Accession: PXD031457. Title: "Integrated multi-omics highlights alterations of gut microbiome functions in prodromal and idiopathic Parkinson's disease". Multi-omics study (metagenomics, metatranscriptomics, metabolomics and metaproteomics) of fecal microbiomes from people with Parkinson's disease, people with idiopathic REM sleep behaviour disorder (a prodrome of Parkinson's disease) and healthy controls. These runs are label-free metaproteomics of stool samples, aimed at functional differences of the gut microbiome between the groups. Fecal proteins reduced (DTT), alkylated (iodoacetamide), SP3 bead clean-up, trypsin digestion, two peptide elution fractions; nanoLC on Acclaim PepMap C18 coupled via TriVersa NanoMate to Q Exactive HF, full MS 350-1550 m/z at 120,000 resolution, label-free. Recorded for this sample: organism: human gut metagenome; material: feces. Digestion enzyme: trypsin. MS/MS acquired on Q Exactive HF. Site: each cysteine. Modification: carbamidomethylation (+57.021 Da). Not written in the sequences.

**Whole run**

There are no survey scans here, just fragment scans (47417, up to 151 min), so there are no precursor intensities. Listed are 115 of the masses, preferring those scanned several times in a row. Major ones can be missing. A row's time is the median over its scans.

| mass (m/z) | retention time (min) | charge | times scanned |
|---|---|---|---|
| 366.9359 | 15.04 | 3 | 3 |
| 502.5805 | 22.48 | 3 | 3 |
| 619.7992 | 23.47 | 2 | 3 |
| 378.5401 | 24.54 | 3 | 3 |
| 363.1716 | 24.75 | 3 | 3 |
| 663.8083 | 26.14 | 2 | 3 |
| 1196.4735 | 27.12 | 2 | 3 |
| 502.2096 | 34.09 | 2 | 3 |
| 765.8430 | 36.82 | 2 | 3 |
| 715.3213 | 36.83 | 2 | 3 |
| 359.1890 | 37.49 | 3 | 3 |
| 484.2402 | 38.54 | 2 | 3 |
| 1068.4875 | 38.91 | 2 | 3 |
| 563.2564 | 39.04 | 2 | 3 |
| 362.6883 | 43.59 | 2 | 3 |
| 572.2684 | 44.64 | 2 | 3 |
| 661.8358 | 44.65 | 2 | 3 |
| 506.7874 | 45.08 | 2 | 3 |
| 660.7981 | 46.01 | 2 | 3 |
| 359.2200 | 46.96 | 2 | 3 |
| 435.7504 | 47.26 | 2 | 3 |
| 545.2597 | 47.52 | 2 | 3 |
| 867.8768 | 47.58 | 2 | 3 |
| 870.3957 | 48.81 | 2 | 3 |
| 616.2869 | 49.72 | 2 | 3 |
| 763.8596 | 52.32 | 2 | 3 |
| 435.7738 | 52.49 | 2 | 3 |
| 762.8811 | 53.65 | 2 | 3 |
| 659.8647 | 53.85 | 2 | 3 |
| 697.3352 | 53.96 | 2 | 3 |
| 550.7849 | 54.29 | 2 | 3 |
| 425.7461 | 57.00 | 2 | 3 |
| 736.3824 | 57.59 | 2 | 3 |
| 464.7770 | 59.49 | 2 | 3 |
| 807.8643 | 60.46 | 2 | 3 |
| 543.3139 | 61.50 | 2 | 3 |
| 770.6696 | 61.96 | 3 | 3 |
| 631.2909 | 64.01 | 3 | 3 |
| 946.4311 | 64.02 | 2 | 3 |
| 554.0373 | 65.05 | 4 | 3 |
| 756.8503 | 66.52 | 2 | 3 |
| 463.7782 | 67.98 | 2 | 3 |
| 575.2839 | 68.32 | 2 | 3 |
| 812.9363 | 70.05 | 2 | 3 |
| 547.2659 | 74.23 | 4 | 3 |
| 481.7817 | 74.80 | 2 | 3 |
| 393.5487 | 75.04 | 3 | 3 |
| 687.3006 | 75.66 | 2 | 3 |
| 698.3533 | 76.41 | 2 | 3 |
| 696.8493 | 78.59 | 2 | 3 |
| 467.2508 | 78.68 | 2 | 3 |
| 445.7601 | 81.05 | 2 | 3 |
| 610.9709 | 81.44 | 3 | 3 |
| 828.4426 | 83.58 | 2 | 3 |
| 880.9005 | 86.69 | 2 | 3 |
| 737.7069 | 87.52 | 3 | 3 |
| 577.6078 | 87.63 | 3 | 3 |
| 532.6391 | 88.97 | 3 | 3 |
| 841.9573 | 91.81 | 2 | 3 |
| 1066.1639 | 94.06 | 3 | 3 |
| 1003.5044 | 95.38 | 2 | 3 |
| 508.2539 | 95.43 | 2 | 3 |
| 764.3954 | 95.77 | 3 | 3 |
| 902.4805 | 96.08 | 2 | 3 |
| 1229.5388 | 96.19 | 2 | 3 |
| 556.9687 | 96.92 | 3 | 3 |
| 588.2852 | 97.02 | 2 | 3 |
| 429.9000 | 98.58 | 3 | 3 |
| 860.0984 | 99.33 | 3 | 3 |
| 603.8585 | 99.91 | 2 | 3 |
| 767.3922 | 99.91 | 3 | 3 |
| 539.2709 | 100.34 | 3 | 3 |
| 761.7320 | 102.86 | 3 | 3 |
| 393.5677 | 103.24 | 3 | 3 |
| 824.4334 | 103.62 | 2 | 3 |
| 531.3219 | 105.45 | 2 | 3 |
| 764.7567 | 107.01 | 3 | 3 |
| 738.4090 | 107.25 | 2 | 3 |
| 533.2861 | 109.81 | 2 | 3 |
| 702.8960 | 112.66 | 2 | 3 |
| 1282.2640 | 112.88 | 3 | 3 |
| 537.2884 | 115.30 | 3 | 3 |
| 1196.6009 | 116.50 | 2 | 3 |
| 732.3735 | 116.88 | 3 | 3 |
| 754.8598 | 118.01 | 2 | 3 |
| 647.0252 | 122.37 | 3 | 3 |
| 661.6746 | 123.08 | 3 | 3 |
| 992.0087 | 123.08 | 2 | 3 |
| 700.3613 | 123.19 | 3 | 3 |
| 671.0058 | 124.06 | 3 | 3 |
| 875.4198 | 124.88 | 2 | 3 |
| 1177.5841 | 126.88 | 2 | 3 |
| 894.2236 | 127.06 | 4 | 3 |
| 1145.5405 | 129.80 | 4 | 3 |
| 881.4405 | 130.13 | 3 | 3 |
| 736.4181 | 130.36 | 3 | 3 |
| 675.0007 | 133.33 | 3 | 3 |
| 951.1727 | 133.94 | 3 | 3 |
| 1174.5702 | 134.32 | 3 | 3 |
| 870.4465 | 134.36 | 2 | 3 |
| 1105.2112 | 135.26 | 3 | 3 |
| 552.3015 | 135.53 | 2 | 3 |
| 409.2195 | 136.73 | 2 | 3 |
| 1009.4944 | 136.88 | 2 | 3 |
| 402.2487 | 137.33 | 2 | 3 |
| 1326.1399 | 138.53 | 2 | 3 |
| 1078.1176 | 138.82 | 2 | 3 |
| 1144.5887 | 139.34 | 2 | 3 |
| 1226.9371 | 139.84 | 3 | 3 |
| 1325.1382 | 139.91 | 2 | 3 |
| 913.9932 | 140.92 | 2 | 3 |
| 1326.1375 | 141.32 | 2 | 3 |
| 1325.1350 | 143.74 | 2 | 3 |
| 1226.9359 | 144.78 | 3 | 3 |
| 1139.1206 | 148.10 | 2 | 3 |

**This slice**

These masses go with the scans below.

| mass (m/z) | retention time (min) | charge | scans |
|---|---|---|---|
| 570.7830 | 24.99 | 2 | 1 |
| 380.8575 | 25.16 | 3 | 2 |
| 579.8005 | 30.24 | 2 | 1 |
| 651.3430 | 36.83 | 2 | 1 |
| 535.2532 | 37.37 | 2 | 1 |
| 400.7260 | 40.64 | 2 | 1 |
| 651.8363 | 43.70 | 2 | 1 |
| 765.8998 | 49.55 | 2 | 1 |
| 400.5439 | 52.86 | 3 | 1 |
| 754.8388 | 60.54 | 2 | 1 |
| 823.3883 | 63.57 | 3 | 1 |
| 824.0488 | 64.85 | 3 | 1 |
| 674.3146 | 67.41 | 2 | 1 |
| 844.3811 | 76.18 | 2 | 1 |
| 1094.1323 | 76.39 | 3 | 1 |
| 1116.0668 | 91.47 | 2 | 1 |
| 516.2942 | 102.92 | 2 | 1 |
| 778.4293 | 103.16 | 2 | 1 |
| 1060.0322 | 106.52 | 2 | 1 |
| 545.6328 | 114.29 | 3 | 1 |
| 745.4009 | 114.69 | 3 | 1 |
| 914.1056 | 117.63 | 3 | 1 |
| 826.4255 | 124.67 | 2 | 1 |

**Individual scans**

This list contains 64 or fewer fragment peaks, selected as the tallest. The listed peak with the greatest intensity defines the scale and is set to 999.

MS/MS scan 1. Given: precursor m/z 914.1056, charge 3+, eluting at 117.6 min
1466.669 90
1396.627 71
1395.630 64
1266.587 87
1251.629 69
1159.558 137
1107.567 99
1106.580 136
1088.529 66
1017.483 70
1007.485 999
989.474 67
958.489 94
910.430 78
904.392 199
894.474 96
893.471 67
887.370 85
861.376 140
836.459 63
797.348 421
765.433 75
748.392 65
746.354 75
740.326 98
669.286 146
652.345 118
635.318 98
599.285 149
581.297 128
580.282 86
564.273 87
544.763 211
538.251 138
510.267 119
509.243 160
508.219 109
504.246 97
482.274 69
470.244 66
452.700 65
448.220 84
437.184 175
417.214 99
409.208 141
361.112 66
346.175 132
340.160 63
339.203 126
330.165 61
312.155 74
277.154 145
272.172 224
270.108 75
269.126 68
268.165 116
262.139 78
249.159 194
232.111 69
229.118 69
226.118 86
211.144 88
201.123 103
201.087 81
Ion assignments: 262.139 (y2+), 409.208 (y3+), 538.251 (y4+), 669.286 (y5+), 740.326 (y6+), 797.348 (y7+), 910.430 (y8+), 1007.485 (y9+), 504.246 (y9++), 1266.587 (y11+), 1395.630 (y12+), 1466.669 (y13+), 277.154 (b2+), 437.184 (b3+), 508.219 (b4+), 904.392 (b9+), 1017.483 (b10+), 1088.529 (b11+), 1159.558 (b12+), 989.474 (y9-H2O+), 887.370 (b9-NH3+), 249.159 (a2+), 201.087 (int AE), 211.144 (int PI), 226.118 (int APG), 268.165 (int PIG), 269.126 (int PGN), 339.203 (int PIGA), 340.160 (int APGN), 470.244 (int CVPI), 510.267 (int PGNAGI), 599.285 (int PIGAME), 1396.627 (y12+ isotope)
Peptide: IYCAPGNAGIAALAECVPIGAMEFDK with an M+2 precursor
ID confidence: near certain
Runners-up: none close

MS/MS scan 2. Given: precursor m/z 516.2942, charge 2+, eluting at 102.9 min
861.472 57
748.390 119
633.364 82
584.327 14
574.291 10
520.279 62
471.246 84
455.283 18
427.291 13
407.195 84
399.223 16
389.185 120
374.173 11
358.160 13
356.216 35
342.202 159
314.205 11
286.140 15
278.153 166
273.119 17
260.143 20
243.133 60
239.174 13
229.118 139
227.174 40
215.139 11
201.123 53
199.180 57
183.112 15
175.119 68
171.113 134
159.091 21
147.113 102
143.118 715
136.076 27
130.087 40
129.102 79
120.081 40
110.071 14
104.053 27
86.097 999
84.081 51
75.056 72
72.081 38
Ion assignments: 147.113 (y1+), 278.153 (y2+), 407.195 (y3+), 520.279 (y4+), 633.364 (y5+), 748.390 (y6+), 861.472 (y7+), 171.113 (b2+), 399.223 (b4+), 129.102 (y1-H2O+), 130.087 (y1-NH3+), 260.143 (y2-H2O+), 389.185 (y3-H2O+), 143.118 (a2+), 199.180 (int II-CO), 201.123 (int ID-CO), 215.139 (int IE-CO), 227.174 (int II), 229.118 (int ID), 243.133 (int IE), 342.202 (int IID), 356.216 (int LIE), 374.173 (int IEM), 455.283 (int IIDL), 471.246 (int DLIE), 84.081 (immonium K-NH3), 86.097 (immonium L/I), 104.053 (immonium M)
Peptide: GIIDLIEMK
ID confidence: near certain
Runners-up: none close

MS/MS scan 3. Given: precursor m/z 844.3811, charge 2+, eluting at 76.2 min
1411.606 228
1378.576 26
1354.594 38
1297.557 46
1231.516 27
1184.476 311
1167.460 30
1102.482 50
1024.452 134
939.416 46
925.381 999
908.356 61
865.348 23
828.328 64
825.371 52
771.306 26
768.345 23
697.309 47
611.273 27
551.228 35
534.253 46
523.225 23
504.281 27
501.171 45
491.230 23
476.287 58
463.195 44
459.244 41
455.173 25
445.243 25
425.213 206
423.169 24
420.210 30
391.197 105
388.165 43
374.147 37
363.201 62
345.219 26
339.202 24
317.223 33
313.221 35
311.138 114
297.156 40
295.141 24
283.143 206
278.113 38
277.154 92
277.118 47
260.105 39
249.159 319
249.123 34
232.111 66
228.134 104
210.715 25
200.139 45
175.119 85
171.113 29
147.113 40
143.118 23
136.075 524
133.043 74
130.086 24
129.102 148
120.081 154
Ion assignments: 175.119 (y1+), 425.213 (y3+), 611.273 (y5+), 771.306 (y6+), 828.328 (y7+), 925.381 (y8+), 463.195 (y8++), 1024.452 (y9+), 1184.476 (y10+), 1297.557 (y11+), 1354.594 (y12+), 1411.606 (y13+), 277.154 (b2+), 391.197 (b4+), 504.281 (b5+), 908.356 (y8-NH3+), 1167.460 (y10-NH3+), 249.159 (a2+), 363.201 (a4+), 476.287 (a5+), 143.118 (int IG-CO), 171.113 (int IG), 228.134 (int IGG), 232.111 (int CV-CO), 260.105 (int CV), 388.165 (int GGIC), 501.171 (int PGCAD), 133.043 (immonium C(cam)), 136.075 (immonium Y)
Peptide: YIGGICVPGCADYSR
ID confidence: near certain
Runners-up: none close

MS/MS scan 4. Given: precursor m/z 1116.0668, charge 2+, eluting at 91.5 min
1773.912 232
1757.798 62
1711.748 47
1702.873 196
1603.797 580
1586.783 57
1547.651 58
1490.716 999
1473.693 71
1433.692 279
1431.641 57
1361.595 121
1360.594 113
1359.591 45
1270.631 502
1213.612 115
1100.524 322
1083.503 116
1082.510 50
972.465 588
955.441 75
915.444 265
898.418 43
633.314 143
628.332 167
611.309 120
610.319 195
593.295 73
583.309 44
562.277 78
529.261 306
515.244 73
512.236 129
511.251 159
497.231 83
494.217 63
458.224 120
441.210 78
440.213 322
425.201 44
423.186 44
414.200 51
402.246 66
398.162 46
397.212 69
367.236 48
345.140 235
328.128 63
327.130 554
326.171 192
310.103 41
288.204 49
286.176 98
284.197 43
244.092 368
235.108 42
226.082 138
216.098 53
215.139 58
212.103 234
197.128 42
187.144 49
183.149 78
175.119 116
Ion assignments: 175.119 (y1+), 288.204 (y2+), 402.246 (y3+), 562.277 (y4+), 633.314 (y5+), 915.444 (y8+), 972.465 (y9+), 1100.524 (y10+), 1213.612 (y11+), 1270.631 (y12+), 1433.692 (y13+), 1490.716 (y14+), 1603.797 (y15+), 1702.873 (y16+), 1773.912 (y17+), 244.092 (b2+), 345.140 (b3+), 458.224 (b4+), 529.261 (b5+), 628.332 (b6+), 898.418 (y8-NH3+), 955.441 (y9-NH3+), 1083.503 (y10-NH3+), 1473.693 (y14-NH3+), 1586.783 (y15-NH3+), 226.082 (b2-H2O+), 327.130 (b3-H2O+), 440.213 (b4-H2O+), 511.251 (b5-H2O+), 512.236 (b5-NH3+), 610.319 (b6-H2O+), 611.309 (b6-NH3+), 216.098 (a2+), 187.144 (int TI-CO), 197.128 (int TI-H2O), 212.103 (int GPG), 215.139 (int TI), 284.197 (int IAV), 286.176 (int TIA)
Peptide: NETIAVIGYGIQGPGQACNLR
ID confidence: near certain
Runners-up: none close

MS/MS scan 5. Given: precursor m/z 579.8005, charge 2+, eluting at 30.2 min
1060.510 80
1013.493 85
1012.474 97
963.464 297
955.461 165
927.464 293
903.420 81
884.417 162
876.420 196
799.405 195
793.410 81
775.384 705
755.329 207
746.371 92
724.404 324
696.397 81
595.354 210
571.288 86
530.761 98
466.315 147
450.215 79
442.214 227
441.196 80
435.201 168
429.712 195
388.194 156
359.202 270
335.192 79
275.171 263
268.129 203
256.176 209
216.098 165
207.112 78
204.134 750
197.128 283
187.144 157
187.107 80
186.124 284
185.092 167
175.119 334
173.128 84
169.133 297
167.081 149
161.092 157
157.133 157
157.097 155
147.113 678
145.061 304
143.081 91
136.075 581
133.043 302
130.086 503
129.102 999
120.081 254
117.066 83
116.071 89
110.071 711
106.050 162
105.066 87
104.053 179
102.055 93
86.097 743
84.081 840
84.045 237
Ion assignments: 147.113 (y1+), 204.134 (y2+), 275.171 (y3+), 435.201 (y4+), 903.420 (y8+), 256.176 (b2+), 466.315 (b4+), 595.354 (b5+), 724.404 (b6+), 884.417 (b7+), 955.461 (b8+), 1012.474 (b9+), 129.102 (y1-H2O+), 130.086 (y1-NH3+), 186.124 (y2-H2O+), 187.107 (y2-NH3+), 696.397 (a6+), 927.464 (a8+), 571.288 (precursor-NH3++), 84.045 (immonium E-H2O), 84.081 (immonium K-NH3), 86.097 (immonium L/I), 102.055 (immonium E), 133.043 (immonium C(cam))
Peptide: RVPLEECAGK
ID confidence: near certain
Runners-up: none close

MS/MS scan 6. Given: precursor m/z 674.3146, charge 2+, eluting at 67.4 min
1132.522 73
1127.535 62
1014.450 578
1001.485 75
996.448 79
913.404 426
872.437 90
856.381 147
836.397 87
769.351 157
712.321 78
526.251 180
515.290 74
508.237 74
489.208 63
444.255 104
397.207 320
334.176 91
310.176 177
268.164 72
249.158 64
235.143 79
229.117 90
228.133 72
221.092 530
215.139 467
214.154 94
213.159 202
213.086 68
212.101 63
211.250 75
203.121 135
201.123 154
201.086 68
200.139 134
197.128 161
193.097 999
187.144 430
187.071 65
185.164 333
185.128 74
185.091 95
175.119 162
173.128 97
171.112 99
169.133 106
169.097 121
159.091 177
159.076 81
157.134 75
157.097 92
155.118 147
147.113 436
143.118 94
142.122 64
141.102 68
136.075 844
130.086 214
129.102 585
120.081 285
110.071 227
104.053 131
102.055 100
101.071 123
Ion assignments: 147.113 (y1+), 310.176 (y2+), 397.207 (y3+), 526.251 (y4+), 769.351 (y6+), 856.381 (y7+), 913.404 (y8+), 1014.450 (y9+), 1127.535 (y10+), 221.092 (b2+), 334.176 (b3+), 129.102 (y1-H2O+), 130.086 (y1-NH3+), 508.237 (y4-H2O+), 996.448 (y9-H2O+), 193.097 (a2+), 159.076 (int TG), 187.144 (int IT-CO), 197.128 (int IT-H2O), 215.139 (int IT), 102.055 (immonium E), 136.075 (immonium Y), 159.091 (immonium W)
Peptide: GYITGSGWESYK
ID confidence: near certain
Runners-up: none close

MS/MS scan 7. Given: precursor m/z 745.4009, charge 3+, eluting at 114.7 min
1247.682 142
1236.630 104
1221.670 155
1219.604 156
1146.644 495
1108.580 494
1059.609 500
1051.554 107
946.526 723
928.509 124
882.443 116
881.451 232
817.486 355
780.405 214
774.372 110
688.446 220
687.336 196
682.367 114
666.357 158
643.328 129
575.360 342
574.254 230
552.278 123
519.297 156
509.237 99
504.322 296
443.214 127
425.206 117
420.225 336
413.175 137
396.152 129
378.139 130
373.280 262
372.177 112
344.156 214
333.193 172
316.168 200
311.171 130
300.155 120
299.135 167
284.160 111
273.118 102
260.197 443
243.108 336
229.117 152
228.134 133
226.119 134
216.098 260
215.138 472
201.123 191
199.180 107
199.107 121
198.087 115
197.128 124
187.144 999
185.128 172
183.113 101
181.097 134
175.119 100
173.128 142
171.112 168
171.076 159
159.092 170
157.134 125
Ion assignments: 333.193 (y2+), 420.225 (y3+), 519.297 (y4+), 666.357 (y5+), 780.405 (y6+), 881.451 (y7+), 1051.554 (y9+), 1108.580 (y10+), 1236.630 (y11+), 215.138 (b2+), 316.168 (y2-NH3+), 1219.604 (y11-NH3+), 197.128 (b2-H2O+), 682.367 (b7-H2O+), 1221.670 (b13-H2O+), 187.144 (a2+), 228.134 (int GGL), 243.108 (int QGG), 159.092 (immonium W)
Peptide: TIIGSVEPTVQGGLTNFVSWK with an M+1 precursor
ID confidence: near certain
Runners-up: none close

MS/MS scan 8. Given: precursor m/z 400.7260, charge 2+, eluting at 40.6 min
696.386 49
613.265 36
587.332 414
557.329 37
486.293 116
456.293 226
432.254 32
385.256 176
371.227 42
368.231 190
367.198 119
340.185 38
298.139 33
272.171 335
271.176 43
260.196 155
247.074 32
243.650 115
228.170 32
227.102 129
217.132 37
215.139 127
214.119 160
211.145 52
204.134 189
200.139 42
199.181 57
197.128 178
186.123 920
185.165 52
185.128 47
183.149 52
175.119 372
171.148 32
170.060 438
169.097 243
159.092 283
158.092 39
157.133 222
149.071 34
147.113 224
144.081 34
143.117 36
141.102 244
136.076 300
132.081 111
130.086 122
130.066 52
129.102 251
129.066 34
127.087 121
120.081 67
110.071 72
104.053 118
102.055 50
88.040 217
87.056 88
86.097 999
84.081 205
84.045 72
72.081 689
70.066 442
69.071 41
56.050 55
Ion assignments: 175.119 (y1+), 385.256 (y3+), 456.293 (y4+), 587.332 (y5+), 214.119 (b2+), 158.092 (y1-NH3+), 271.176 (y2-NH3+), 368.231 (y3-NH3+), 87.056 (a1+), 186.123 (a2+), 141.102 (int AP-CO), 169.097 (int AP), 183.149 (int PL-CO), 211.145 (int PL), 70.066 (immonium P), 72.081 (immonium V), 86.097 (immonium L/I), 104.053 (immonium M)
Peptide: NVMAPLR
ID confidence: very likely
Runners-up: none close

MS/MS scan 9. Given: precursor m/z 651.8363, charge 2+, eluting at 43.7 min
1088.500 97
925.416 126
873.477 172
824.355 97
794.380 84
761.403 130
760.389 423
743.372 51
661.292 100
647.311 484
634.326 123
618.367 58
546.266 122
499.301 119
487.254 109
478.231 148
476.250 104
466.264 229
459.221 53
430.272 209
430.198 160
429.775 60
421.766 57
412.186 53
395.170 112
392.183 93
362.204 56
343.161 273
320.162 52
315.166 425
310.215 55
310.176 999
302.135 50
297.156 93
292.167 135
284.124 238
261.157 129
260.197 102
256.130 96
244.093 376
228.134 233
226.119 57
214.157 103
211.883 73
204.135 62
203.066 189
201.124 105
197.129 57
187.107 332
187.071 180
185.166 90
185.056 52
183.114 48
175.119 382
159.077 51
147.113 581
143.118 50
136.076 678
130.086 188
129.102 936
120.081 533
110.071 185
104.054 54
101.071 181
Ion assignments: 147.113 (y1+), 261.157 (y2+), 362.204 (y3+), 476.250 (y4+), 647.311 (y6+), 760.389 (y7+), 873.477 (y8+), 203.066 (b2+), 302.135 (b3+), 430.198 (b4+), 129.102 (y1-H2O+), 130.086 (y1-NH3+), 459.221 (y4-NH3+), 743.372 (y7-NH3+), 185.056 (b2-H2O+), 284.124 (b3-H2O+), 412.186 (b4-H2O+), 297.156 (int SVQ-H2O), 315.166 (int SVQ), 101.071 (immonium Q)
Peptide: N(deam)SVQIIGNNTNK
ID confidence: near certain
Runners-up: none close

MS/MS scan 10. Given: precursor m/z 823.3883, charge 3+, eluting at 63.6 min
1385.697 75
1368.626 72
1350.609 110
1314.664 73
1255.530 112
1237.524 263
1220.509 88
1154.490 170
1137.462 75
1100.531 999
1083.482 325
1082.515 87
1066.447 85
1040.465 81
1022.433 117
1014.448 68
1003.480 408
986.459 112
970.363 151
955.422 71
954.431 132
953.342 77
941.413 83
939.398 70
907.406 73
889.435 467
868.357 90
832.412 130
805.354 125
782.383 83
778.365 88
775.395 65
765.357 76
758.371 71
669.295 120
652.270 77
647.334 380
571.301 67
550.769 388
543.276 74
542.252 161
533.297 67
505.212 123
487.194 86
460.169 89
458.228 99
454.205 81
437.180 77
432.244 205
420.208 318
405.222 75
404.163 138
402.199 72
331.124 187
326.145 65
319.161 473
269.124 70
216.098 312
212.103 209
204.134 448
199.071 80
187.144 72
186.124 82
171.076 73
Ion assignments: 319.161 (y3+), 432.244 (y4+), 647.334 (y6+), 775.395 (y7+), 832.412 (y8+), 889.435 (y9+), 1003.480 (y10+), 1100.531 (y11+), 550.769 (y11++), 1314.664 (y13+), 1385.697 (y14+), 216.098 (b2+), 331.124 (b3+), 460.169 (b4+), 970.363 (b8+), 1154.490 (b10+), 1255.530 (b11+), 1368.626 (b12+), 543.276 (y5-NH3+), 758.371 (y7-NH3+), 986.459 (y10-NH3+), 1082.515 (y11-H2O+), 542.252 (y11-NH3++), 199.071 (b2-NH3+), 953.342 (b8-NH3+), 1137.462 (b10-NH3+), 1237.524 (b11-H2O+), 1350.609 (b12-H2O+), 212.103 (int PN), 269.124 (int PNG), 326.145 (int PNGG), 454.205 (int PNGGQ)
Peptide: TNDEMNQHLATLPNGGQSQLGDK
ID confidence: near certain
Runners-up: none close

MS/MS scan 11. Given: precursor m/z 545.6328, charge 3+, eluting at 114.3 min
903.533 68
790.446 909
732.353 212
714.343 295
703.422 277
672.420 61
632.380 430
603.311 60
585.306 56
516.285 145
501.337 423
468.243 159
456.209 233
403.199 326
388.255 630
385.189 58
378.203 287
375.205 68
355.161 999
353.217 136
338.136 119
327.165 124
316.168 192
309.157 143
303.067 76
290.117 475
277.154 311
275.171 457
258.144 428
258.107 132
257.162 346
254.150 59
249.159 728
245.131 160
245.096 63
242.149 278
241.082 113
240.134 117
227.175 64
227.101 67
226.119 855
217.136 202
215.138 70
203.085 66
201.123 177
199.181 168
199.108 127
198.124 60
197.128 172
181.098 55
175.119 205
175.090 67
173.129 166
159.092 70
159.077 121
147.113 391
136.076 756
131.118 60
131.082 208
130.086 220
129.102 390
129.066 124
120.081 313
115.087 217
Ion assignments: 147.113 (y1+), 275.171 (y2+), 388.255 (y3+), 501.337 (y4+), 632.380 (y5+), 703.422 (y6+), 790.446 (y7+), 903.533 (y8+), 277.154 (b2+), 378.203 (b3+), 603.311 (b5+), 732.353 (b6+), 129.102 (y1-H2O+), 130.086 (y1-NH3+), 257.162 (y2-H2O+), 258.144 (y2-NH3+), 585.306 (b5-H2O+), 714.343 (b6-H2O+), 249.159 (a2+), 131.082 (int SA-CO), 159.077 (int SA), 173.129 (int IS-CO), 175.090 (int AM-CO), 181.098 (int TP-H2O), 198.124 (int PQ-CO), 199.108 (int TP), 199.181 (int IL-CO), 201.123 (int IS), 203.085 (int AM), 217.136 (int MI-CO), 226.119 (int PQ), 227.175 (int IL), 242.149 (int LQ), 245.131 (int MI), 258.107 (int QE), 290.117 (int SAM), 309.157 (int TPQ-H2O), 316.168 (int AMI), 327.165 (int TPQ), 355.161 (int PQE), 403.199 (int ISAM), 456.209 (int TPQE), 468.243 (int PQEI), 136.076 (immonium Y)
Peptide: LYTPQEISAMILQK
ID confidence: near certain
Runners-up: none close

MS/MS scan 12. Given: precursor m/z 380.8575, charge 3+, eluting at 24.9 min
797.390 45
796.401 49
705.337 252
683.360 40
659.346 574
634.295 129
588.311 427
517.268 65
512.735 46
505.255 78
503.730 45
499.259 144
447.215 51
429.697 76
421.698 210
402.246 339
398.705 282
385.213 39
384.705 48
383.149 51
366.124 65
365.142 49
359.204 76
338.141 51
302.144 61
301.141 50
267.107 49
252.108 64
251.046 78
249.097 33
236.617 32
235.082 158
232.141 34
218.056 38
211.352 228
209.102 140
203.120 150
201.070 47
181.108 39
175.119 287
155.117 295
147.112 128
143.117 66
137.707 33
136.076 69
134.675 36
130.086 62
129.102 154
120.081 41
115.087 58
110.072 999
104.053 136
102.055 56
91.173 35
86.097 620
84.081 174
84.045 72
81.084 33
Ion assignments: 175.119 (y1+), 402.246 (y3+), 517.268 (y4+), 588.311 (y5+), 659.346 (y6+), 796.401 (y7+), 398.705 (y7++), 385.213 (y3-NH3+), 499.259 (y4-H2O+), 447.215 (y8-NH3++), 512.735 (y9-NH3++), 203.120 (a2+), 181.108 (int HA-CO), 209.102 (int HA), 252.108 (int NH), 383.149 (int MNH), 86.097 (immonium L/I), 104.053 (immonium M), 110.072 (immonium H)
Peptide: VMNHAADNIR
ID confidence: near certain
Runners-up: none close

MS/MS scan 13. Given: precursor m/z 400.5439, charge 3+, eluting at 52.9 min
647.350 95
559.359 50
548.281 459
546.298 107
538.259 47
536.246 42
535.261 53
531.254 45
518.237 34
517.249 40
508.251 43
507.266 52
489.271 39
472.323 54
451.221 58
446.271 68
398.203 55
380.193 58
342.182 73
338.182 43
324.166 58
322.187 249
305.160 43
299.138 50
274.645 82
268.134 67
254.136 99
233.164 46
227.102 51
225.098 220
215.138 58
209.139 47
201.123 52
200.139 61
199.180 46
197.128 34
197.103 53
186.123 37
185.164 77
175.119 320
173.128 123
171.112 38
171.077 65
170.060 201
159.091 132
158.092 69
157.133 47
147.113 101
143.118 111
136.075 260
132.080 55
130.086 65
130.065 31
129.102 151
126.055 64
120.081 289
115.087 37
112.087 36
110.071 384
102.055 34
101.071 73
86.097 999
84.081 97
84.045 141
Ion assignments: 175.119 (y1+), 322.187 (y2+), 548.281 (y4+), 274.645 (y4++), 647.350 (y5+), 158.092 (y1-NH3+), 305.160 (y2-NH3+), 531.254 (y4-NH3+), 398.203 (b4-H2O+), 535.261 (b5-H2O+), 536.246 (b5-NH3+), 268.134 (b5-H2O++), 101.071 (a1+), 173.128 (int SL-CO), 197.103 (int SH-CO), 197.128 (int VP), 201.123 (int SL), 225.098 (int SH), 227.102 (int PE), 324.166 (int SHV), 338.182 (int LSH), 84.045 (immonium E-H2O), 86.097 (immonium L/I), 102.055 (immonium E), 110.071 (immonium H), 112.087 (immonium R-NH3), 120.081 (immonium F)
Peptide: QSLSHVPEFR
ID confidence: near certain
Runners-up: none close

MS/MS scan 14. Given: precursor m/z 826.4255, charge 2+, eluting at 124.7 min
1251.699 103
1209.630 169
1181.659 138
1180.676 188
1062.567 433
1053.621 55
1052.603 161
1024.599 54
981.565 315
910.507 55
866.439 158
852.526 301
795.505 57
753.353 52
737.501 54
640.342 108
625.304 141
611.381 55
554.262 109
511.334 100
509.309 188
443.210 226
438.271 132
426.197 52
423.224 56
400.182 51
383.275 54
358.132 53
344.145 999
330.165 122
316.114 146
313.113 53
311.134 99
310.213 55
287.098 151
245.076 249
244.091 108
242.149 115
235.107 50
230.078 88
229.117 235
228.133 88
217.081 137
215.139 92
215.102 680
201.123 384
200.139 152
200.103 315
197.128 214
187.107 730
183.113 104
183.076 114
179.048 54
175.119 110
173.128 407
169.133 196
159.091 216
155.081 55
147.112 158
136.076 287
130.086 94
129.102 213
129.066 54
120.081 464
Ion assignments: 147.112 (y1+), 423.224 (y3+), 554.262 (y4+), 625.304 (y5+), 753.353 (y6+), 866.439 (y7+), 1062.567 (y9+), 1209.630 (y10+), 215.102 (b2+), 344.145 (b3+), 443.210 (b4+), 129.102 (y1-H2O+), 130.086 (y1-NH3+), 187.107 (a2+), 310.213 (int PVL), 438.271 (int PVLQ), 509.309 (int PVLQA), 120.081 (immonium F)
Peptide: DVEVFPVLQAMFEK
ID confidence: near certain
Runners-up: none close

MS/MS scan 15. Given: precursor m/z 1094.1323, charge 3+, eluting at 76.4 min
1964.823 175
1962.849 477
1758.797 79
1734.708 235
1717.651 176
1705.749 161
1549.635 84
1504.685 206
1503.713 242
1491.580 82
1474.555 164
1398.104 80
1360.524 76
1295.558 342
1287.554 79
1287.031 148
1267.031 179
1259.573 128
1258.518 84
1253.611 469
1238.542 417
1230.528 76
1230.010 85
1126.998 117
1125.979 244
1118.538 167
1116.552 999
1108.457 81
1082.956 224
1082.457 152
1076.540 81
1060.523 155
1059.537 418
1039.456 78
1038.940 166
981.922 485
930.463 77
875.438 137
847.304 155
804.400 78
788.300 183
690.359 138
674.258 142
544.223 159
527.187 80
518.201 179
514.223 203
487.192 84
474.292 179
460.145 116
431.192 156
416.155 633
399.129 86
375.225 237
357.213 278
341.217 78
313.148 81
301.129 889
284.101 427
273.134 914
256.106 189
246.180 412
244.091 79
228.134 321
Ion assignments: 246.180 (y2+), 375.225 (y3+), 474.292 (y4+), 690.359 (y6+), 804.400 (y7+), 875.438 (y8+), 1059.537 (y10+), 1116.552 (y11+), 1253.611 (y12+), 1503.713 (y14+), 1705.749 (y16+), 1962.849 (y18+), 981.922 (y18++), 1038.940 (y19++), 1082.457 (y20++), 1125.979 (y21++), 1238.542 (y24++), 1267.031 (y25++), 1295.558 (y26++), 301.129 (b2+), 416.155 (b3+), 487.192 (b4+), 544.223 (b5+), 357.213 (y3-H2O+), 1258.518 (y25-NH3++), 284.101 (b2-NH3+), 399.129 (b3-NH3+), 527.187 (b5-NH3+), 674.258 (b6-NH3+), 788.300 (b8-NH3+), 1230.010 (b25-H2O++), 1287.031 (b26-H2O++), 273.134 (a2+), 244.091 (int DAG), 313.148 (int PGAS), 460.145 (int PCSD), 514.223 (int PGASSN), 1082.956 (y20++ isotope)
Peptide: NWDAGFGGPGASSNPCSDSYHGPSANSEVEVK
ID confidence: near certain
Runners-up: none close

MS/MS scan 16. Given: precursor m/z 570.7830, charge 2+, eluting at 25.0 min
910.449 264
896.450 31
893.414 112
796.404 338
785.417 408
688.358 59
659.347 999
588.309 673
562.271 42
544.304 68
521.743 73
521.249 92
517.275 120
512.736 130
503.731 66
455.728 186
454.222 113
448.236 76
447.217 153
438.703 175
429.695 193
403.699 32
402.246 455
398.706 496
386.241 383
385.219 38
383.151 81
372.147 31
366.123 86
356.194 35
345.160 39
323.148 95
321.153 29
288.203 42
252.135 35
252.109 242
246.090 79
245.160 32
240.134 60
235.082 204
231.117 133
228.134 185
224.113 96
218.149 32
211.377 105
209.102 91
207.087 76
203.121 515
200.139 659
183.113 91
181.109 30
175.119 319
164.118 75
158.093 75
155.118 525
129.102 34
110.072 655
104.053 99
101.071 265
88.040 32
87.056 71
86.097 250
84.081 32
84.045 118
Same neutral mass as scan 12, in a different charge state and at about the same time. The peaks in common include that scan's y1+, y3+, y4+, y5+, y6+, y7+ and y7++.
Ion assignments: 175.119 (y1+), 288.203 (y2+), 402.246 (y3+), 517.275 (y4+), 588.309 (y5+), 659.347 (y6+), 796.404 (y7+), 398.706 (y7++), 910.449 (y8+), 455.728 (y8++), 521.249 (y9++), 231.117 (b2+), 345.160 (b3+), 158.093 (y1-NH3+), 385.219 (y3-NH3+), 893.414 (y8-NH3+), 447.217 (y8-NH3++), 512.736 (y9-NH3++), 203.121 (a2+), 562.271 (precursor-NH3++), 181.109 (int HA-CO), 200.139 (int NI-CO), 209.102 (int HA), 224.113 (int NH-CO), 228.134 (int NI), 246.090 (int MN), 252.109 (int NH), 323.148 (int NHA), 383.151 (int MNH), 86.097 (immonium L/I), 87.056 (immonium N), 88.040 (immonium D), 104.053 (immonium M), 110.072 (immonium H)
Peptide: VMNHAADNIR
ID confidence: near certain
Runners-up: none close

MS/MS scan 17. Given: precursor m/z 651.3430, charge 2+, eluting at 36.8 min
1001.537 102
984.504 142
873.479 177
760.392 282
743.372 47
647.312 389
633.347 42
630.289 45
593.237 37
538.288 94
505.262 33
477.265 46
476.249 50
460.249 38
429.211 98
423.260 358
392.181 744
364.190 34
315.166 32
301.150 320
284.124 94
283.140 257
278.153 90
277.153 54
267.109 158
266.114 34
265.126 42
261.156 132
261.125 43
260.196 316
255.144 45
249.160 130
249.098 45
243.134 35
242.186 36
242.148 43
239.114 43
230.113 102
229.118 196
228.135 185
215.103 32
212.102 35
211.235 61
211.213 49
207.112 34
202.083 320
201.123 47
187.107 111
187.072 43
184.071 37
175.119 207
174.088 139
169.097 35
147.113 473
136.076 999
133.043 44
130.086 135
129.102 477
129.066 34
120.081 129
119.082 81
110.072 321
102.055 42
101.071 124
Compared with scan 9, this peptide measures about 0.99 Da lighter. The peaks in common include scan 9's y1+, y2+, y4+, y6+, y7+ and y8+. Shifted by that mass: scan 9's b2+ to 202.083, b3+ to 301.150, b4+ to 429.211.
Ion assignments: 147.113 (y1+), 261.156 (y2+), 476.249 (y4+), 647.312 (y6+), 760.392 (y7+), 873.479 (y8+), 1001.537 (y9+), 202.083 (b2+), 301.150 (b3+), 429.211 (b4+), 129.102 (y1-H2O+), 130.086 (y1-NH3+), 630.289 (y6-NH3+), 743.372 (y7-NH3+), 984.504 (y9-NH3+), 184.071 (b2-H2O+), 283.140 (b3-H2O+), 284.124 (b3-NH3+), 174.088 (a2+), 315.166 (int SVQ), 101.071 (immonium Q)
Peptide: NSVQIIGNNTNK
ID confidence: near certain
Runners-up: none close

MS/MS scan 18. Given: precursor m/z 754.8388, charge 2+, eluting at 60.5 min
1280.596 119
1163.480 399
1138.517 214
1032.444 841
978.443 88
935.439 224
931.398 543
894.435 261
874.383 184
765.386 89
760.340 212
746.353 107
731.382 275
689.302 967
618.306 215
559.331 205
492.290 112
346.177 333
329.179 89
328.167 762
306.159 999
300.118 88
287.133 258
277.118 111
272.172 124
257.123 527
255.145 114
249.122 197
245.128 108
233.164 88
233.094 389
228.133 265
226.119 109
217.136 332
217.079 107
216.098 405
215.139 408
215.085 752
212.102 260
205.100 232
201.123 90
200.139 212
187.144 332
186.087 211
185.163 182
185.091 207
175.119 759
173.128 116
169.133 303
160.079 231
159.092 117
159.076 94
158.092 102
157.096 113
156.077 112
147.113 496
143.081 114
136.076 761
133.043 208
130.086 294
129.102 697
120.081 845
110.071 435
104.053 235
Ion assignments: 175.119 (y1+), 306.159 (y2+), 689.302 (y6+), 760.340 (y7+), 874.383 (y8+), 931.398 (y9+), 1032.444 (y10+), 1163.480 (y11+), 233.094 (b2+), 346.177 (b3+), 158.092 (y1-NH3+), 215.085 (b2-H2O+), 328.167 (b3-H2O+), 205.100 (a2+), 226.119 (int APG), 104.053 (immonium M)
Peptide: MTLMTGNAPGNDMR
ID confidence: near certain
Runners-up: none close

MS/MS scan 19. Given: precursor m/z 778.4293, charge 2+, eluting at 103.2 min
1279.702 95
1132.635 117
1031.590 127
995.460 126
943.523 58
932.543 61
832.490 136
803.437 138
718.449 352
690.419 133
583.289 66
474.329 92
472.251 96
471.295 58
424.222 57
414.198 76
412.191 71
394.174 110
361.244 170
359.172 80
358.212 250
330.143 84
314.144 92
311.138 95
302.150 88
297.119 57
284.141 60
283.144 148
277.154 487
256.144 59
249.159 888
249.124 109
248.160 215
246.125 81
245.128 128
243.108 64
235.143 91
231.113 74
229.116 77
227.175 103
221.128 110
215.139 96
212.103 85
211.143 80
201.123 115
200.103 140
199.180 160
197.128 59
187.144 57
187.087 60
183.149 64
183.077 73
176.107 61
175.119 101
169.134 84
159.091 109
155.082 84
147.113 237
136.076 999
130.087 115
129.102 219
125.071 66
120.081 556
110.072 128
Ion assignments: 147.113 (y1+), 248.160 (y2+), 361.244 (y3+), 474.329 (y4+), 718.449 (y6+), 832.490 (y7+), 1031.590 (y9+), 1132.635 (y10+), 1279.702 (y11+), 277.154 (b2+), 424.222 (b3+), 129.102 (y1-H2O+), 130.087 (y1-NH3+), 943.523 (y8-NH3+), 249.159 (a2+), 187.144 (int IT-CO), 197.128 (int IT-H2O), 199.180 (int II-CO), 200.103 (int AQ), 212.103 (int NP), 215.139 (int IT), 221.128 (int FT-CO), 227.175 (int II), 231.113 (int FT-H2O), 243.108 (int QN), 245.128 (int PF), 249.124 (int FT), 283.144 (int YF-CO), 311.138 (int YF), 314.144 (int AQN), 358.212 (int PFI), 359.172 (int NPF), 471.295 (int PFII), 472.251 (int NPFI), 120.081 (immonium F), 136.076 (immonium Y)
Peptide: IYFTAQNPFIITK
ID confidence: near certain
Runners-up: none close

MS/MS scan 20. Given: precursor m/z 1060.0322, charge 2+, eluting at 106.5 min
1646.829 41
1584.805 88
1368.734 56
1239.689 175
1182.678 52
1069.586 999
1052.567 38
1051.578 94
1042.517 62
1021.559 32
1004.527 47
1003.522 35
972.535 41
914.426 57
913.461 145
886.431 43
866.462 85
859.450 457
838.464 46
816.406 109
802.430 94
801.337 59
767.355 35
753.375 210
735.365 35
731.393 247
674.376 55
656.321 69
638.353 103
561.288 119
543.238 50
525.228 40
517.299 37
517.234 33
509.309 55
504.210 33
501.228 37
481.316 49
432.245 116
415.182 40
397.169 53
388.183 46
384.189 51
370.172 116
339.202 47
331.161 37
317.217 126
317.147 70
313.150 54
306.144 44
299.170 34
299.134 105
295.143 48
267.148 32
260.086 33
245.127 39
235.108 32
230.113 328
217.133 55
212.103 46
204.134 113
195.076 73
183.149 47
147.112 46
Ion assignments: none made
Peptide: no confident match

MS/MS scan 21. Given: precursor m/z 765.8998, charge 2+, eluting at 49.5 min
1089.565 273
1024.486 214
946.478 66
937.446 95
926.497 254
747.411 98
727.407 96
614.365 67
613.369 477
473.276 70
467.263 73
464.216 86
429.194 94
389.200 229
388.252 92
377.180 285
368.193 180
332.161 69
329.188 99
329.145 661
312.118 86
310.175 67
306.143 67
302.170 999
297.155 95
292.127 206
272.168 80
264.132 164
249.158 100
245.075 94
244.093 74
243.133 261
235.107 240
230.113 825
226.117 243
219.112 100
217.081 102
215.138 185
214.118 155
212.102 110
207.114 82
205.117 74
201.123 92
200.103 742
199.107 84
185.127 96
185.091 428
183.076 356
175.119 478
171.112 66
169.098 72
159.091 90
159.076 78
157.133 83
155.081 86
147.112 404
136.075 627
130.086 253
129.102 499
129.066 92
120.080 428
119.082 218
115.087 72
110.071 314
Ion assignments: 147.112 (y1+), 388.252 (y4+), 613.369 (y6+), 727.407 (y7+), 926.497 (y9+), 1089.565 (y10+), 200.103 (b2+), 329.145 (b3+), 129.102 (y1-H2O+), 130.086 (y1-NH3+), 183.076 (b2-NH3+), 312.118 (b3-NH3+), 297.155 (int PQA), 368.193 (int PQAA), 136.075 (immonium Y)
Peptide: AQELYAQNPQAAVK
ID confidence: near certain
Runners-up: none close

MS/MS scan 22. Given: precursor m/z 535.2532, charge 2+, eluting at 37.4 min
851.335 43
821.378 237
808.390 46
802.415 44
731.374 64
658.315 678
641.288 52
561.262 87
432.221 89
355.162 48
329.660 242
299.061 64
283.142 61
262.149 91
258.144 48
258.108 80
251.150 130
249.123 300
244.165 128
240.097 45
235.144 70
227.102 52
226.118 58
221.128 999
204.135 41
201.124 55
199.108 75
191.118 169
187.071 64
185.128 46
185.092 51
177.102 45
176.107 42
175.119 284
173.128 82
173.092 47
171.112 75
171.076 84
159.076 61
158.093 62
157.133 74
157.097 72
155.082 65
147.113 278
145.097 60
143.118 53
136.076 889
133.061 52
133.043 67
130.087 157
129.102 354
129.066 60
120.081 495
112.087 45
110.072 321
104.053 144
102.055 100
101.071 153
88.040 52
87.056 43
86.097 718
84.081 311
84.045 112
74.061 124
Ion assignments: 175.119 (y1+), 432.221 (y3+), 561.262 (y4+), 658.315 (y5+), 329.660 (y5++), 821.378 (y6+), 249.123 (b2+), 158.093 (y1-NH3+), 641.288 (y5-NH3+), 74.061 (a1+), 221.128 (a2+), 199.108 (int PE-CO), 227.102 (int PE), 240.097 (int EQ-H2O), 258.108 (int EQ), 355.162 (int PEQ), 84.045 (immonium E-H2O), 101.071 (immonium Q), 102.055 (immonium E), 112.087 (immonium R-NH3), 120.081 (immonium F), 136.076 (immonium Y)
Peptide: TFYPEQER
ID confidence: likely
Runners-up: none close

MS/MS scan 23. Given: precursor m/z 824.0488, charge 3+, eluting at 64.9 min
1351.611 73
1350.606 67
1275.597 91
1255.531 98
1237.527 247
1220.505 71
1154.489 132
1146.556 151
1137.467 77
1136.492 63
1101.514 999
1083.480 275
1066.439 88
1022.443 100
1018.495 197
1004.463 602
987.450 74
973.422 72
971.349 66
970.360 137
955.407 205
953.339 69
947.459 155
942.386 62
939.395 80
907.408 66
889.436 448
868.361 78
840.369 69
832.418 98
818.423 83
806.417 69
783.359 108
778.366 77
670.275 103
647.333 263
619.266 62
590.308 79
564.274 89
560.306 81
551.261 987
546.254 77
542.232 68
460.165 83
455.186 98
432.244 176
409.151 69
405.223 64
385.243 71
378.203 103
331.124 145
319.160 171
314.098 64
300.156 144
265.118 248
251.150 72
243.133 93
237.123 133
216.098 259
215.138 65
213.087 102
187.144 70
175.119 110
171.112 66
Ion assignments: 319.160 (y3+), 432.244 (y4+), 560.306 (y5+), 647.333 (y6+), 832.418 (y8+), 889.436 (y9+), 1004.463 (y10+), 1101.514 (y11+), 551.261 (y11++), 216.098 (b2+), 331.124 (b3+), 460.165 (b4+), 970.360 (b8+), 542.232 (b9++), 1154.489 (b10+), 1255.531 (b11+), 955.407 (b18++), 314.098 (b3-NH3+), 953.339 (b8-NH3+), 1137.467 (b10-NH3+), 1237.527 (b11-H2O+), 619.266 (b11-H2O++), 1350.606 (b12-H2O+), 171.112 (int LG), 187.144 (int TL-CO), 213.087 (int PN(deam)), 215.138 (int TL), 251.150 (int HL), 455.186 (int PN(deam)GGQ), 1351.611 (b12-H2O+ isotope)
Peptide: TNDEMNQHLATLPN(deam)GGQSQLGDK with an M+1 precursor
ID confidence: very likely
Runners-up: none close

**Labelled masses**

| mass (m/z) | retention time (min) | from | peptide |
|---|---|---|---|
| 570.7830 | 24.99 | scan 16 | VMNHAADNIR |
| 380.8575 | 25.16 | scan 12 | VMNHAADNIR |
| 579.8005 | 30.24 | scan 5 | RVPLEECAGK |
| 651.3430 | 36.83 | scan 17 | NSVQIIGNNTNK |
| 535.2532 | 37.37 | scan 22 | TFYPEQER (uncertain) |
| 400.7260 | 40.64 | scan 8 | NVMAPLR |
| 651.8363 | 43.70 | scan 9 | N(deam)SVQIIGNNTNK |
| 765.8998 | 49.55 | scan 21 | AQELYAQNPQAAVK |
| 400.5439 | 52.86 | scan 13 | QSLSHVPEFR |
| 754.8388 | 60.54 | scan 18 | MTLMTGNAPGNDMR |
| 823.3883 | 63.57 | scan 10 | TNDEMNQHLATLPNGGQSQLGDK |
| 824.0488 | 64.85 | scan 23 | TNDEMNQHLATLPN(deam)GGQSQLGDK with an M+1 precursor |
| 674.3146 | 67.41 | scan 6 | GYITGSGWESYK |
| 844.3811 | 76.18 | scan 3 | YIGGICVPGCADYSR |
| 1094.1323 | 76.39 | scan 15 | NWDAGFGGPGASSNPCSDSYHGPSANSEVEVK |
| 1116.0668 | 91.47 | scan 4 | NETIAVIGYGIQGPGQACNLR |
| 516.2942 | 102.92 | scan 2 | GIIDLIEMK |
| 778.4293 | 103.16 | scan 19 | IYFTAQNPFIITK |
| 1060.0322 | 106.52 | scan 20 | no label |
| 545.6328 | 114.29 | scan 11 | LYTPQEISAMILQK |
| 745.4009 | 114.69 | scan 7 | TIIGSVEPTVQGGLTNFVSWK with an M+1 precursor |
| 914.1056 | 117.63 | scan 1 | IYCAPGNAGIAALAECVPIGAMEFDK with an M+2 precursor |
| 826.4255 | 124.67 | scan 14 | DVEVFPVLQAMFEK |